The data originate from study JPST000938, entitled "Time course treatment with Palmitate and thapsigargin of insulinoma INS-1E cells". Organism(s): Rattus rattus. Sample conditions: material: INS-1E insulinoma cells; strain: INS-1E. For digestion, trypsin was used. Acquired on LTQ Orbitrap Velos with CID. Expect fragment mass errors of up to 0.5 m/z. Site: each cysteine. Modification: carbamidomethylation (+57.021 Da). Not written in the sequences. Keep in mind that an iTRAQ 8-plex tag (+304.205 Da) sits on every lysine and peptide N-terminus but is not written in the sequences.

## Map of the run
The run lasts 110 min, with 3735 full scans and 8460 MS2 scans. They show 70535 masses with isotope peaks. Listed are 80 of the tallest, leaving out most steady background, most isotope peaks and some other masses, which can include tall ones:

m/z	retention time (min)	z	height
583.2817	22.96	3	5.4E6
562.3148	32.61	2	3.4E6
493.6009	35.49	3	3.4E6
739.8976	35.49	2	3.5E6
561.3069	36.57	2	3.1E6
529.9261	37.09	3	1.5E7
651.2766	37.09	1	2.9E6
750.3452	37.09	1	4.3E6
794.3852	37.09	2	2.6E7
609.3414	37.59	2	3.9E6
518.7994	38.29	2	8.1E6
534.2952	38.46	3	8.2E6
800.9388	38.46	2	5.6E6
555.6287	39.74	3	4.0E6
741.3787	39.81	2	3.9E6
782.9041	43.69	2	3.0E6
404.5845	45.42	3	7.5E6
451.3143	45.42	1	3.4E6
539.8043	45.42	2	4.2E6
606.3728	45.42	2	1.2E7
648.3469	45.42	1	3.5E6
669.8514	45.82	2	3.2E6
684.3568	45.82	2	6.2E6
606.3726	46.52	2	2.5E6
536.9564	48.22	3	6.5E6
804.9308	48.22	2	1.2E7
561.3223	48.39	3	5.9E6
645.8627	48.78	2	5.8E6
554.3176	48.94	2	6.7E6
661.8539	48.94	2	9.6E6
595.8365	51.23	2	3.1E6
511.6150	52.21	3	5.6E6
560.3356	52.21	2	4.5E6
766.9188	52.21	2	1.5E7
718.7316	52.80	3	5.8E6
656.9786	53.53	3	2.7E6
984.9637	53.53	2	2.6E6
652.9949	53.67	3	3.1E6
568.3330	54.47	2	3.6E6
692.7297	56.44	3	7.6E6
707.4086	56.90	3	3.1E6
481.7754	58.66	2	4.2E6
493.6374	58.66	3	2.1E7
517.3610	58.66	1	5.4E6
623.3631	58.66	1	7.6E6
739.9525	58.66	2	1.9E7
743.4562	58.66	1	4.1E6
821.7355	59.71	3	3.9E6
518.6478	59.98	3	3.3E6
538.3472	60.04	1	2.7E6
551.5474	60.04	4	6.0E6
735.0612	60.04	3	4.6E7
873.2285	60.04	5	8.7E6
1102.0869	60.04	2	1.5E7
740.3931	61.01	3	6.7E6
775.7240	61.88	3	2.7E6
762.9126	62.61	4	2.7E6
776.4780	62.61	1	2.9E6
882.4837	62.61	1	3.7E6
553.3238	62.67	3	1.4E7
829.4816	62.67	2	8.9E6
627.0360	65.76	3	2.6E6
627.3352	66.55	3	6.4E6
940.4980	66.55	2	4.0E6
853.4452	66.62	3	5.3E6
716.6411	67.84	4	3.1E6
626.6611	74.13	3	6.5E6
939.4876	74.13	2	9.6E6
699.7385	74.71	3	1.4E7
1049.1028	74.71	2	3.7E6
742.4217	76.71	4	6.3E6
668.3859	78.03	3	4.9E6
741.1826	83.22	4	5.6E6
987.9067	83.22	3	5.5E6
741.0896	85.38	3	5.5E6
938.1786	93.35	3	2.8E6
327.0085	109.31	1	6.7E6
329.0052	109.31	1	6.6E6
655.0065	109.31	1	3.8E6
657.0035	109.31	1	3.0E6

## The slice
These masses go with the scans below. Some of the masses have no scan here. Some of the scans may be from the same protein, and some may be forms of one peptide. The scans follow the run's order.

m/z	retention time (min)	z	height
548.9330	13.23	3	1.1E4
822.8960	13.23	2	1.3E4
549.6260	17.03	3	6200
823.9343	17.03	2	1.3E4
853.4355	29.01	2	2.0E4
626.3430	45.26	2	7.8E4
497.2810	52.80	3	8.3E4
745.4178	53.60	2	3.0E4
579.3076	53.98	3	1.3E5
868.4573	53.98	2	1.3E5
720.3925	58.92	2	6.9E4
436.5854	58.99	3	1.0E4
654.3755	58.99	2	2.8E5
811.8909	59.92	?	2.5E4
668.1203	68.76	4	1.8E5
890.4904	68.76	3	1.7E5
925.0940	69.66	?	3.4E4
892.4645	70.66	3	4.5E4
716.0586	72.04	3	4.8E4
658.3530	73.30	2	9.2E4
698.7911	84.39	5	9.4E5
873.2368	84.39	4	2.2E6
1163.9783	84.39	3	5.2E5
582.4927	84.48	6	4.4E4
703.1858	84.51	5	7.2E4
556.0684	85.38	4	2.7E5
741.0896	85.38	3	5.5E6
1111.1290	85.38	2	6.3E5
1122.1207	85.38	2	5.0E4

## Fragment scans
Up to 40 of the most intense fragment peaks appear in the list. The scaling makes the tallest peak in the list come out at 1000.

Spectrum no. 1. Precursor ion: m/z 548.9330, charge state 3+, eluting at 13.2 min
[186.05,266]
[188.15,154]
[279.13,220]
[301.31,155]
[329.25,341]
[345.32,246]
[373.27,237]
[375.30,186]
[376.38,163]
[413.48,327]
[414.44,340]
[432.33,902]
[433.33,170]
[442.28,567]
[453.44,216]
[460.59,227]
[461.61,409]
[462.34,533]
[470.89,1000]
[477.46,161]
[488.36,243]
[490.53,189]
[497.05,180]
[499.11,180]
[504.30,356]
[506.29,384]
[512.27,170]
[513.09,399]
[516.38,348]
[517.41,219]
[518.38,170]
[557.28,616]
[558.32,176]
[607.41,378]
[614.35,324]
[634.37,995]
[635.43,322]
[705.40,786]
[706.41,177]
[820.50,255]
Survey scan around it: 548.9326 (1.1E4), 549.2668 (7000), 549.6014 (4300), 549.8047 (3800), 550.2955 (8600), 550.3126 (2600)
Leading candidate: HN[+0.9840]GPNDASDGTVR
Confidence: highly likely, 95%
From: Heterogeneous nuclear ribonucleoprotein H3 (Hnrnph3, D4ABK7, Rattus norvegicus)
Peak assignments:
- y3 +TVR, 375.30
- y3²⁺, 188.15
- y4 +G, 432.33
- y6 +SD, 634.37
- y7 +A, 705.40
- y8 +D, 820.50
- y10²⁺ +PN, 516.38
- b1 +H, 442.28
- b2 +N[+0.9840], 557.28
- b2²⁺, 279.13
- b3 +G, 614.35
- b5²⁺ +PN, 413.48
- b6²⁺ +D, 470.89
- b7²⁺ +A, 506.29
- b9²⁺ +SD, 607.41
- y4 isotope, 433.33
- b2 isotope, 558.32
- y6 isotope, 635.43
- y7 isotope, 706.41

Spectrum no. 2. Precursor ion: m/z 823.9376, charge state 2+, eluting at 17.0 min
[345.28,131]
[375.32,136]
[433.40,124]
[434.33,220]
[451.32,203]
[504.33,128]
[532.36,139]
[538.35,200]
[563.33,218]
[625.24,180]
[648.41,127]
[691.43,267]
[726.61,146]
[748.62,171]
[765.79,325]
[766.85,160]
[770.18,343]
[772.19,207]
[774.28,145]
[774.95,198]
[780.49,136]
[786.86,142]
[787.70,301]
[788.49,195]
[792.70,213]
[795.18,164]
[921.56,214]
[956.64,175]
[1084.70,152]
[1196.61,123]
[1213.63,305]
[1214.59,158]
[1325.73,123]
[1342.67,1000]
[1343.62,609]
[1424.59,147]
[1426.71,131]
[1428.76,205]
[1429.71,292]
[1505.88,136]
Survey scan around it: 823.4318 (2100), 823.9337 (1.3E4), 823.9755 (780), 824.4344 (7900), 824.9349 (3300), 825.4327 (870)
Leading candidate: EEQETTSSK
Confidence: almost certain, 99%
From: Nucleoprotein TPR (Tpr, F1MA98, Rattus norvegicus)
Peak assignments:
- y1 +K, 451.32
- y2 +S, 538.35
- y4 +TS, 726.61
- y6 +ET, 956.64
- y7 +Q, 1084.70
- y8 +E, 1213.63
- b1 +E, 434.33
- b2 +E, 563.33
- b3 +Q, 691.43
- b5 +ET, 921.56
- b8 +TSS, 1196.61
- y1-H2O, 433.40
- y8 isotope, 1214.59

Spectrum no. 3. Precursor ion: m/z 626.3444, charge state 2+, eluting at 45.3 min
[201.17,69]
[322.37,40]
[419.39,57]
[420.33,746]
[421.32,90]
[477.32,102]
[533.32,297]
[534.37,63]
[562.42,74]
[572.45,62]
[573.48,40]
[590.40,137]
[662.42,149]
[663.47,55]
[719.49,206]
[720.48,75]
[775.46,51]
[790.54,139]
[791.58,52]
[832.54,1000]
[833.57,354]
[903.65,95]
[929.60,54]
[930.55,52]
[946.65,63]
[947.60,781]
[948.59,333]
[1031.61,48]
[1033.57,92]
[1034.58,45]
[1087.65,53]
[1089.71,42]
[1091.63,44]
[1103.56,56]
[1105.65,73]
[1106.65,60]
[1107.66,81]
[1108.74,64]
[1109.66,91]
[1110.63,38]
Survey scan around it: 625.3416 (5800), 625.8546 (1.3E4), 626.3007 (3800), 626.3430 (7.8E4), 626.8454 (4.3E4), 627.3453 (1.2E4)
Leading candidate: DGIEALSSR
Confidence: highly likely, 90%
Peak assignments:
- y5, 533.32
- y6 +E, 662.42
- y7 +I, 775.46
- y8 +G, 832.54
- b1 +D, 420.33
- b2 +G, 477.32
- b3 +I, 590.40
- b4 +E, 719.49
- b5 +A, 790.54
- b6 +L, 903.65
- b3-H2O, 572.45
- a3, 562.42
- b1 isotope, 421.32
- y5 isotope, 534.37
- y6 isotope, 663.47
- b4 isotope, 720.48
- b5 isotope, 791.58
- y8 isotope, 833.57

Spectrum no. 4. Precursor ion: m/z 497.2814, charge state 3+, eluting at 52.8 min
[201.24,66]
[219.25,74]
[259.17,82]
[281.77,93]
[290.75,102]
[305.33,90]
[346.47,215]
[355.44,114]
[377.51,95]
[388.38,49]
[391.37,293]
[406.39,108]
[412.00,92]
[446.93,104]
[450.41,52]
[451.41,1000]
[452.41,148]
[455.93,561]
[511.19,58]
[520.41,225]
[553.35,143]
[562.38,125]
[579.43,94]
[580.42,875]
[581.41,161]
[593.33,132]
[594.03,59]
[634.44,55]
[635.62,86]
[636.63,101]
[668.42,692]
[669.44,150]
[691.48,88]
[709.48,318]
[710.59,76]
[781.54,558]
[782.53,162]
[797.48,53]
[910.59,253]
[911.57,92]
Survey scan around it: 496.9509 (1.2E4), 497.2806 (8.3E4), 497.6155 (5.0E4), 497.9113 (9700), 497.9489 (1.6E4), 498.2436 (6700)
Leading candidate: TFDLEEK
Confidence: about even, 50%
Close rivals: TFDIEEK (about even, 50%)
Mass alone cannot separate the I and L versions.
From: [histone H3]-dimethyl-L-lysine(36) demethylase (Kdm2a, A6HYX1, Rattus norvegicus)
Peak assignments for the leading candidate:
- y1 +K, 451.41
- y2 +E, 580.42
- y2²⁺, 290.75
- y3 +E, 709.48
- y3²⁺, 355.44
- y4²⁺ +L, 412.00
- b1 +T, 406.39
- b2 +F, 553.35
- b3 +D, 668.42
- b4 +L, 781.54
- b4²⁺, 391.37
- b5 +E, 910.59
- b5²⁺, 455.93
- b6²⁺ +E, 520.41
- y2-H2O, 562.38
- y3-H2O, 691.48
- b5-H2O²⁺, 446.93
- b6-H2O²⁺, 511.19
- y1 isotope, 452.41
- y2 isotope, 581.41
- b3 isotope, 669.44
- y3 isotope, 710.59
- b4 isotope, 782.53
- b5 isotope, 911.57

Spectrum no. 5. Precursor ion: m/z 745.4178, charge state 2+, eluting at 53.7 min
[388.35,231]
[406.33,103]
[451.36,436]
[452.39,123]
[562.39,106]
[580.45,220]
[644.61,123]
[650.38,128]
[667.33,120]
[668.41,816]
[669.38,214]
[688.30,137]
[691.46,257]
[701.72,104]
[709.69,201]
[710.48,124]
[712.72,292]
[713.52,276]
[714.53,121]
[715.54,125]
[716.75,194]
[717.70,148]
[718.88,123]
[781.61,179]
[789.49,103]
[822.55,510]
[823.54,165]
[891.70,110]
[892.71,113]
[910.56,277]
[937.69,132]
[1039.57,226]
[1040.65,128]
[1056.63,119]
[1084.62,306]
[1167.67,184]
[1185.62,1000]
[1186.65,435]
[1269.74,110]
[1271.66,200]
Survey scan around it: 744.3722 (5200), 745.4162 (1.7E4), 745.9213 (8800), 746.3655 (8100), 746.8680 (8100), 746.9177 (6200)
Leading candidate: TFDLEEK
Confidence: about even, 50%
Close rivals: TFDIEEK (about even, 50%)
Mass alone cannot separate the I and L versions.
From: [histone H3]-dimethyl-L-lysine(36) demethylase (Kdm2a, A6HYX1, Rattus norvegicus)
Peak assignments for the leading candidate:
- y1 +K, 451.36
- y2 +E, 580.45
- y4 +LE, 822.55
- y5 +D, 937.69
- y6 +F, 1084.62
- b1 +T, 406.33
- b3 +FD, 668.41
- b4 +L, 781.61
- b5 +E, 910.56
- b6 +E, 1039.57
- y2-H2O, 562.39
- y3-H2O, 691.46
- b3-H2O, 650.38
- y1 isotope, 452.39
- b3 isotope, 669.38
- y4 isotope, 823.54
- b6 isotope, 1040.65

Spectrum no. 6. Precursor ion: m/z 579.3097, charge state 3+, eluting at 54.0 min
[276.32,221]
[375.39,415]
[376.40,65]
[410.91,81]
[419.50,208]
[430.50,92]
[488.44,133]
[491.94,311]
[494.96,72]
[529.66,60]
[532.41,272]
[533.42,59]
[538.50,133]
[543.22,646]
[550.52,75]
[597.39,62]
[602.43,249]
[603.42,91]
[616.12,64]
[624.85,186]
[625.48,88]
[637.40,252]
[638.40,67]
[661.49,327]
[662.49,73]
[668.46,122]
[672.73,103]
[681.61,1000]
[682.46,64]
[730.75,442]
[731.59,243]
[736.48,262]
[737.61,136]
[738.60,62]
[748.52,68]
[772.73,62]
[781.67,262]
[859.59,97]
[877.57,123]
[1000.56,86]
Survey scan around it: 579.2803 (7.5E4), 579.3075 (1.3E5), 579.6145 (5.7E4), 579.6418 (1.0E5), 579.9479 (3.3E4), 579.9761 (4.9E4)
Leading candidate: NIESEEQNLVTR
Confidence: almost certain, 99%
From: Delta(14)-sterol reductase LBR (Lbr, A6JGK3, Rattus norvegicus)
Peak assignments:
- y2 +TR, 276.32
- y3 +V, 375.39
- y4 +L, 488.44
- y5 +N, 602.43
- y7 +EQ, 859.59
- y7²⁺, 430.50
- y9²⁺ +SE, 538.50
- b1 +N, 419.50
- b2 +I, 532.41
- b3 +E, 661.49
- b4 +S, 748.52
- b5 +E, 877.57
- b8²⁺ +EQN, 624.85
- b9²⁺ +L, 681.61
- b10²⁺ +V, 730.75
- b11²⁺ +T, 781.67
- b8-H2O²⁺, 616.12
- b9-H2O²⁺, 672.73
- b11-H2O²⁺, 772.73
- y3 isotope, 376.40
- b2 isotope, 533.42
- y5 isotope, 603.42
- b3 isotope, 662.49

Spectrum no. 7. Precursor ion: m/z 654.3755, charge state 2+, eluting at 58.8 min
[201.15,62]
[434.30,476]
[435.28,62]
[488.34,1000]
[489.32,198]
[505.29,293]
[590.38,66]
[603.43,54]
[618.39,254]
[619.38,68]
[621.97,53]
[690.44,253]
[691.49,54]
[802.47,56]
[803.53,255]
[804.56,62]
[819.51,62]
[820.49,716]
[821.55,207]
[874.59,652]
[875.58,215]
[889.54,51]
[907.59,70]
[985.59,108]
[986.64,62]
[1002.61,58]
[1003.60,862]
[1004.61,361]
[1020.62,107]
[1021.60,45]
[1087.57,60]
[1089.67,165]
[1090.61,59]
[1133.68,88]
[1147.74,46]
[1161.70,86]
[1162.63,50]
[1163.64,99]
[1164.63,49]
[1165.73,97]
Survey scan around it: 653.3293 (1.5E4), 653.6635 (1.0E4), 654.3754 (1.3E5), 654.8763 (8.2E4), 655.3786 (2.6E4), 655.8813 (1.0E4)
Leading candidate: EAISDSLLR
Confidence: almost certain, 99%
From: ATP-dependent RNA helicase DHX33 (Dhx33, A6HGB4, Rattus norvegicus)
Peak assignments:
- y4, 488.34
- y5 +D, 603.43
- y6 +S, 690.44
- y7 +I, 803.53
- y8 +A, 874.59
- b1 +E, 434.30
- b2 +A, 505.29
- b3 +I, 618.39
- b5 +SD, 820.49
- b6 +S, 907.59
- b7 +L, 1020.62
- b8 +L, 1133.68
- b5-H2O, 802.47
- b6-H2O, 889.54
- b7-H2O, 1002.61
- a3, 590.38
- b1 isotope, 435.28
- y4 isotope, 489.32
- b3 isotope, 619.38
- y6 isotope, 691.49
- y7 isotope, 804.56
- b5 isotope, 821.55
- y8 isotope, 875.58
- b7 isotope, 1021.60

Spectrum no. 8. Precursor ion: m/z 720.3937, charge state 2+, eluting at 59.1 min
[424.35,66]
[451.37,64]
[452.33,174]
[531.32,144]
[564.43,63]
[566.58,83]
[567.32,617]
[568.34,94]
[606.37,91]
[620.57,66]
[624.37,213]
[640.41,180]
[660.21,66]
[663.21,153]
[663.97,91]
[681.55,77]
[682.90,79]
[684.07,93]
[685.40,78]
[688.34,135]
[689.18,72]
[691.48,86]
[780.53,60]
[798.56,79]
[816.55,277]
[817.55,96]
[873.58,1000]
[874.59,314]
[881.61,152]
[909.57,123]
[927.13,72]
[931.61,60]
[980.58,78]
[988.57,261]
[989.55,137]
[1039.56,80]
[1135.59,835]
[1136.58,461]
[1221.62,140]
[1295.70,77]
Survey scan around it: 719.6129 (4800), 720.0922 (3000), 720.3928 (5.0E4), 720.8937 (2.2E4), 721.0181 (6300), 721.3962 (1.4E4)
Leading candidate: FDGGVEAIATR
Confidence: highly likely, 90%
From: alpha-1,2-Mannosidase (Man1a1, A0A0G2JW29, Rattus norvegicus)
Peak assignments:
- y5, 531.32
- y8 +GVE, 816.55
- y9 +G, 873.58
- y10 +D, 988.57
- b1 +F, 452.33
- b2 +D, 567.32
- b3 +G, 624.37
- b4 +G, 681.55
- b5 +V, 780.53
- b6 +E, 909.57
- b7 +A, 980.58
- y8-H2O, 798.56
- b3-H2O, 606.37
- a1, 424.35
- b2 isotope, 568.34
- y8 isotope, 817.55
- y9 isotope, 874.59
- y10 isotope, 989.55

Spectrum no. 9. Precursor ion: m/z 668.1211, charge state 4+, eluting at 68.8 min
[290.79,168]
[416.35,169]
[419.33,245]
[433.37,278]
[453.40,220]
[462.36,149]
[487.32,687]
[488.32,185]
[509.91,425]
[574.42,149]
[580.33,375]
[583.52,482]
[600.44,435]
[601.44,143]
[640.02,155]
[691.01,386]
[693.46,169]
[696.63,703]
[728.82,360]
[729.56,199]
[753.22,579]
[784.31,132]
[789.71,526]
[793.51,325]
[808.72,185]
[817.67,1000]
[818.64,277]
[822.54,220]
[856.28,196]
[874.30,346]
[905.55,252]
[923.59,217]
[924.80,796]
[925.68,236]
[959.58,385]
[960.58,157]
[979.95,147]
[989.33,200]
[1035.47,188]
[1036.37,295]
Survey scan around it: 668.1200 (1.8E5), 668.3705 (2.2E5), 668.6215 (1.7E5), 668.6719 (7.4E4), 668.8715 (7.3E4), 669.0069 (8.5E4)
Leading candidate: QM[+15.9949]LETLELKDDEIAQLR
Confidence: almost certain, 99%
From: Golgin subfamily A member 4 (Golga4, Q5U4E6, Rattus norvegicus)
Peak assignments:
- y3 +QLR, 416.35
- y4 +A, 487.32
- y5 +I, 600.44
- y6 +E, 729.56
- y8 +DD, 959.58
- y9²⁺ +K, 696.63
- y10²⁺ +L, 753.22
- y11²⁺ +E, 817.67
- y12²⁺ +L, 874.30
- y13²⁺ +T, 924.80
- y14²⁺ +E, 989.33
- b1 +Q, 433.37
- b2 +M[+15.9949], 580.33
- b2²⁺, 290.79
- b3 +L, 693.46
- b4 +E, 822.54
- b5 +T, 923.59
- b5²⁺, 462.36
- b8²⁺ +LEL, 640.02
- b9²⁺ +K, 856.28
- b12²⁺ +DDE, 1035.47
- y11-H2O²⁺, 808.72
- b5-H2O, 905.55
- y4 isotope, 488.32
- y5 isotope, 601.44
- y8 isotope, 960.58

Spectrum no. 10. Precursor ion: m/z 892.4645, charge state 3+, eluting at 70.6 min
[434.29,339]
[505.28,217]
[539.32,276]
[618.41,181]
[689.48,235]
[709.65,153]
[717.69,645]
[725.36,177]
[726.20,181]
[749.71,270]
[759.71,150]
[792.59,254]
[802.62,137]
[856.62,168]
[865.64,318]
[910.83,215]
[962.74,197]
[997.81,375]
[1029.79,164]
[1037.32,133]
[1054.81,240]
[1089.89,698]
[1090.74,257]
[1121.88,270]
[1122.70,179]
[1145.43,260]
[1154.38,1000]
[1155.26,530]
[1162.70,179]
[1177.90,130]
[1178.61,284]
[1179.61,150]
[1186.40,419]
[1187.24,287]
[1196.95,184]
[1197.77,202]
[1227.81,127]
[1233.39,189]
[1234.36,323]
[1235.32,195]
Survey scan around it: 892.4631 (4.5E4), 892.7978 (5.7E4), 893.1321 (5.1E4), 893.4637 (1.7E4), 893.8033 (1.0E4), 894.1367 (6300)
Leading candidate: EALALCTDRDLQEM[+15.9949]GIPLGPR
Confidence: almost certain, 99%
From: DDHD domain containing 2 (Ddhd2, D3ZJ91, Rattus norvegicus)
Peak assignments:
- y5, 539.32
- y8 +M[+15.9949]GI, 856.62
- y13²⁺, 749.71
- y18²⁺, 1029.79
- y20²⁺ +AL, 1121.88
- b1 +E, 434.29
- b2 +A, 505.28
- b3 +L, 618.41
- b4 +A, 689.48
- b5 +L, 802.62
- b8 +CTD, 1178.61
- b10²⁺ +RD, 725.36
- b13²⁺ +LQE, 910.83
- b8 isotope, 1179.61

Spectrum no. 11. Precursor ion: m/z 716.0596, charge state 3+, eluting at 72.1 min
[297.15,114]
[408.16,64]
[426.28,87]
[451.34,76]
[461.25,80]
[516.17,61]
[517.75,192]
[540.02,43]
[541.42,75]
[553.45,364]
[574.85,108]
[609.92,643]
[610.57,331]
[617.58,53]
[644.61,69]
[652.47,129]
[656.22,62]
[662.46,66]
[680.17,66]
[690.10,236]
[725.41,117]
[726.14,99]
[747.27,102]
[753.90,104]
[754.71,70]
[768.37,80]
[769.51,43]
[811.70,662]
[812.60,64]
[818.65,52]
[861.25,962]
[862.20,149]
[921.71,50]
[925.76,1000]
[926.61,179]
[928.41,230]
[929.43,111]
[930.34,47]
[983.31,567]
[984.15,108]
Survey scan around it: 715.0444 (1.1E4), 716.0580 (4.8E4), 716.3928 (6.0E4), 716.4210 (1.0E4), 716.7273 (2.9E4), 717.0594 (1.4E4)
Leading candidate: KALLAICAGDVEDY
Confidence: almost certain, 99%
From: Annexin A10 (Anxa10, A0ABK0L9T9, Rattus norvegicus)
Peak assignments:
- y2 +DY, 297.15
- y3 +E, 426.28
- y7, 768.37
- y8 +C, 928.41
- b3 +KAL, 921.71
- b4²⁺ +L, 517.75
- b5²⁺ +A, 553.45
- b6²⁺ +I, 609.92
- b7²⁺ +C, 690.10
- b8²⁺ +A, 725.41
- b9²⁺ +G, 753.90
- b10²⁺ +D, 811.70
- b11²⁺ +V, 861.25
- b12²⁺ +E, 925.76
- b13²⁺ +D, 983.31
- y3-H2O, 408.16
- y7 isotope, 769.51
- y8 isotope, 929.43

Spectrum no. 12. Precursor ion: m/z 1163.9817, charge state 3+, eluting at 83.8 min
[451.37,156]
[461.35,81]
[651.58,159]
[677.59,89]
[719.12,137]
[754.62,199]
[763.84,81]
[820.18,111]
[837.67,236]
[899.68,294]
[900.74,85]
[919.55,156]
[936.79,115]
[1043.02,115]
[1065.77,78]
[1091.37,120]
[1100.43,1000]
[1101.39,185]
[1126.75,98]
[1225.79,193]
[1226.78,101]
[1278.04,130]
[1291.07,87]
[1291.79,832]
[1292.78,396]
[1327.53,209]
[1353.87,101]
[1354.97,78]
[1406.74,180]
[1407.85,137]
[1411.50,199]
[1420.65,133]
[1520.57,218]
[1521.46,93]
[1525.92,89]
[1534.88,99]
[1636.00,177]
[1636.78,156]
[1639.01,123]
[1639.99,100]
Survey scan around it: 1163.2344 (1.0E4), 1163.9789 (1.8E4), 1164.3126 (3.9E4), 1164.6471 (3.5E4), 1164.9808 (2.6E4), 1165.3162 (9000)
Leading candidate: RPLIDQVVQTALSETQDPEEVSVTVK
Confidence: almost certain, 99%
From: Clathrin heavy chain 1 (Cltc, P11442, Rattus norvegicus)
Peak assignments:
- y1 +K, 451.37
- y3 +TV, 651.58
- y5 +SV, 837.67
- y6 +V, 936.79
- y7 +E, 1065.77
- y9 +PE, 1291.79
- y10 +D, 1406.74
- y11 +Q, 1534.88
- y12 +T, 1636.00
- b1 +R, 461.35
- b5, 899.68
- b7 +QV, 1126.75
- b8 +V, 1225.79
- b9²⁺ +Q, 677.59
- b11 +TA, 1525.92
- b11²⁺, 763.84
- b12 +L, 1639.01
- b12²⁺, 820.18
- b16²⁺, 1043.02
- b17²⁺ +D, 1100.43
- b20²⁺ +PEE, 1278.04
- b21²⁺ +V, 1327.53
- b23²⁺ +SV, 1420.65
- b25²⁺ +TV, 1520.57
- b17-H2O²⁺, 1091.37
- b23-H2O²⁺, 1411.50
- b9 or y22²⁺, 1353.87
- b5 isotope, 900.74
- b8 isotope, 1226.78
- y9 isotope, 1292.78
- y10 isotope, 1407.85
- b12 isotope, 1639.99

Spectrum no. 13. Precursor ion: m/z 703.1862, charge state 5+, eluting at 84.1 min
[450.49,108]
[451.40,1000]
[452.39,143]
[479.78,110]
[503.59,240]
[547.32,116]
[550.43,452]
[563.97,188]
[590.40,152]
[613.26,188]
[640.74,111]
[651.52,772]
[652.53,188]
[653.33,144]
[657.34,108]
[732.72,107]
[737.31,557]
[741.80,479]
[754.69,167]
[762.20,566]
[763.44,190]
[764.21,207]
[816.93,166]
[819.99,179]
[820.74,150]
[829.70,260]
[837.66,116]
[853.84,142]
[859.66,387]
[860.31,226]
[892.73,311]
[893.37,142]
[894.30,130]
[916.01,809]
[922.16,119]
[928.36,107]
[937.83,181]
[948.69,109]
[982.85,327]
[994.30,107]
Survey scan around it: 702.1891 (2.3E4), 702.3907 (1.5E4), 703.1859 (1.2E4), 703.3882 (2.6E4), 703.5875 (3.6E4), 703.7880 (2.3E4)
Leading candidate: RPLIDQVVQTALSETQDPEEVSVTVK, carrying a sodium ion in place of a proton (+21.982 Da) at an undetermined site
Confidence: about even, 40%
Close rivals: something unlisted (about even, 60%)
From: Clathrin heavy chain 1 (Cltc, P11442, Rattus norvegicus), if the peptide is right
Peak assignments:
- y1 +K, 451.40
- y2 +V, 550.43
- y3 +T, 651.52
- y5 +SV, 837.66
- y12²⁺, 829.70
- y14²⁺ +SE, 937.83
- y15²⁺ +L, 994.30
- b5²⁺, 450.49
- b7²⁺ +QV, 563.97
- b14²⁺, 928.36
- y1 isotope, 452.39
- y3 isotope, 652.53

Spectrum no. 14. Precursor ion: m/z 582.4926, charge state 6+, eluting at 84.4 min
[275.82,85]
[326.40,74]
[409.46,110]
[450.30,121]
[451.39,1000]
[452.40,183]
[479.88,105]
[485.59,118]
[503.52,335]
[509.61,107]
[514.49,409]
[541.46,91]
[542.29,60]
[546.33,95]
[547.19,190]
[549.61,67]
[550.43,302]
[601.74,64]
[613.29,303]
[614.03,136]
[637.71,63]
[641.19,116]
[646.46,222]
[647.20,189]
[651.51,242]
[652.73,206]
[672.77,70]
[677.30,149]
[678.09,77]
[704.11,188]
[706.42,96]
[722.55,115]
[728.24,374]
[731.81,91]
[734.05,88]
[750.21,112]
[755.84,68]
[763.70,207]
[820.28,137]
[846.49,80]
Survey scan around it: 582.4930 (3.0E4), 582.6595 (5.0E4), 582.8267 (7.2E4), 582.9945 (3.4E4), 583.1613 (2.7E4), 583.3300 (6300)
The same neutral mass as scan 12, at another charge. The peaks in common include that scan's b11²⁺, b12²⁺, y1 and y3.
Leading candidate: RPLIDQVVQTALSETQDPEEVSVTVK
Confidence: almost certain, 99%
From: Clathrin heavy chain 1 (Cltc, P11442, Rattus norvegicus)
Peak assignments:
- y1 +K, 451.39
- y2 +V, 550.43
- y2²⁺, 275.82
- y3 +T, 651.51
- y3²⁺, 326.40
- y9²⁺, 646.46
- y10²⁺ +D, 704.11
- b5²⁺, 450.30
- b6²⁺ +Q, 514.49
- b8²⁺ +VV, 613.29
- b10²⁺ +QT, 728.24
- b11²⁺ +A, 763.70
- b12²⁺ +L, 820.28
- b2-NH3, 541.46
- y1 isotope, 452.40

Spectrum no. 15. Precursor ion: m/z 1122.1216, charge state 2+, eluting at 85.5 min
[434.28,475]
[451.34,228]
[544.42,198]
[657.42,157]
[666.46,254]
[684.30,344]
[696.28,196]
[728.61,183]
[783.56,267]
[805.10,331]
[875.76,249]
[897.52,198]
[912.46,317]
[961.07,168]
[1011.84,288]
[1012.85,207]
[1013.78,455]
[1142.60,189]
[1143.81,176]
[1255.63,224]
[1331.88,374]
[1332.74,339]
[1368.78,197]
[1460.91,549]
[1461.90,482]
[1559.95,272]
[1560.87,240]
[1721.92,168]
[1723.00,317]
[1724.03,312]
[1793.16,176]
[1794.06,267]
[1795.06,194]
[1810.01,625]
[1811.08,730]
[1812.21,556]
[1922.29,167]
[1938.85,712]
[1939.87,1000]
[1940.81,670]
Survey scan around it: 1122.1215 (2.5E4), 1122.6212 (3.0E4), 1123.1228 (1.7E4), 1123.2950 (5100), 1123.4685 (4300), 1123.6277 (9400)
Leading candidate: none found

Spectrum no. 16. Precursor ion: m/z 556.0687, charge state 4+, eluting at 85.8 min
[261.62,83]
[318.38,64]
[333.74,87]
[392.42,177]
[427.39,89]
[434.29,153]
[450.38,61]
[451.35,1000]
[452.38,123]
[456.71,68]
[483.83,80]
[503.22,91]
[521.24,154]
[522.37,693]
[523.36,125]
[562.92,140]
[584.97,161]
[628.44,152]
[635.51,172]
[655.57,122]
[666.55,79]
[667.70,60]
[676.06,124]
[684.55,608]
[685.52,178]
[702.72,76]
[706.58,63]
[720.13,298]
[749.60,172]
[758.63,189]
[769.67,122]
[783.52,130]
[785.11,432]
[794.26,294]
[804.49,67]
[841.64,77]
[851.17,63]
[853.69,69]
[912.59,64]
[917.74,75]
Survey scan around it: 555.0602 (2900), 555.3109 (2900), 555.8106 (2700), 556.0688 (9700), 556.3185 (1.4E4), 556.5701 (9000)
Leading candidate: ESYVETELIFALAK
Confidence: almost certain, 99%
From: Clathrin heavy chain 1 (Cltc, P11442, Rattus norvegicus)
Peak assignments:
- y1 +K, 451.35
- y2 +A, 522.37
- y3 +L, 635.51
- y3²⁺, 318.38
- y4 +A, 706.58
- y5 +F, 853.69
- y5²⁺, 427.39
- y6²⁺ +I, 483.83
- y9²⁺ +TEL, 655.57
- y10²⁺ +E, 720.13
- y11²⁺ +V, 769.67
- y12²⁺ +Y, 851.17
- b1 +E, 434.29
- b2 +S, 521.24
- b4 +YV, 783.52
- b4²⁺, 392.42
- b5 +E, 912.59
- b8²⁺ +TEL, 628.44
- b10²⁺ +IF, 758.63
- b11²⁺ +A, 794.26
- b2-H2O, 503.22
- b7-H2O²⁺, 562.92
- b9-H2O²⁺, 676.06
- b10-H2O²⁺, 749.60
- b11-H2O²⁺, 785.11
- b12-H2O²⁺, 841.64
- b3 or b9²⁺, 684.55
- y1 isotope, 452.38
- y2 isotope, 523.36

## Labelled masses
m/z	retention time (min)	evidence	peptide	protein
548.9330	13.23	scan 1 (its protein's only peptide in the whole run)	HN[+0.9840]GPNDASDGTVR	Hnrnph3 (rests on one peptide)
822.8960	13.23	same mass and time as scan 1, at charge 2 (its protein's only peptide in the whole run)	HN[+0.9840]GPNDASDGTVR	Hnrnph3 (rests on one peptide)
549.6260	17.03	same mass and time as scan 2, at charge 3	EEQETTSSK	Tpr
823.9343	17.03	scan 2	EEQETTSSK	Tpr
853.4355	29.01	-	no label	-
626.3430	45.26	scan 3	DGIEALSSR	-
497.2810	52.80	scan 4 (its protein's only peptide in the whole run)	TFDLEEK (I or L uncertain)	Kdm2a (rests on one peptide)
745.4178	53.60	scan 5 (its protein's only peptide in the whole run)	TFDLEEK (I or L uncertain)	Kdm2a (rests on one peptide)
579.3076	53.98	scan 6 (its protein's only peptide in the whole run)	NIESEEQNLVTR	Lbr (rests on one peptide)
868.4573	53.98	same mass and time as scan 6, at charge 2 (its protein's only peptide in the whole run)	NIESEEQNLVTR	Lbr (rests on one peptide)
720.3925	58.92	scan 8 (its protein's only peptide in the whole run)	FDGGVEAIATR	Man1a1 (rests on one peptide)
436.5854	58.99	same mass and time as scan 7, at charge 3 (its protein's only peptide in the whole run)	EAISDSLLR	Dhx33 (rests on one peptide)
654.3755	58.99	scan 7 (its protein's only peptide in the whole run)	EAISDSLLR	Dhx33 (rests on one peptide)
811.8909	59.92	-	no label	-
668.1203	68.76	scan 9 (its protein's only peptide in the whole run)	QM[+15.9949]LETLELKDDEIAQLR	Golga4 (rests on one peptide)
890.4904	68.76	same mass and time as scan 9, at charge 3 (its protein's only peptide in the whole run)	QM[+15.9949]LETLELKDDEIAQLR	Golga4 (rests on one peptide)
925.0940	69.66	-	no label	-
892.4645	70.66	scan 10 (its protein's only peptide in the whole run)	EALALCTDRDLQEM[+15.9949]GIPLGPR	Ddhd2 (rests on one peptide)
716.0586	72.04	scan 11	KALLAICAGDVEDY	Anxa10
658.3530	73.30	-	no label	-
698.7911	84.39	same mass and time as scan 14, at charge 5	RPLIDQVVQTALSETQDPEEVSVTVK	Cltc
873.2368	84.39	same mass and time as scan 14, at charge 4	RPLIDQVVQTALSETQDPEEVSVTVK	Cltc
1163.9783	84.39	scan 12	RPLIDQVVQTALSETQDPEEVSVTVK	Cltc
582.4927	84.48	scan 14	RPLIDQVVQTALSETQDPEEVSVTVK	Cltc
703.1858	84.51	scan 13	RPLIDQVVQTALSETQDPEEVSVTVK, carrying a sodium ion in place of a proton (+21.982 Da) at an undetermined site (only a guess)	Cltc, if the peptide is right
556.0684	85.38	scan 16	ESYVETELIFALAK	Cltc
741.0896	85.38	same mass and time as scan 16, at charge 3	ESYVETELIFALAK	Cltc
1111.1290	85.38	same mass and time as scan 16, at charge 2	ESYVETELIFALAK	Cltc
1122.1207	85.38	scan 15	no label	-

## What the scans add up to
- Scans 12, 14 and 16: 2 peptides of Clathrin heavy chain 1 (Cltc, P11442, Rattus norvegicus). These scans cover residues 968-993 and 1166-1179 of its 1675 residues. Scan 13 may belong here too.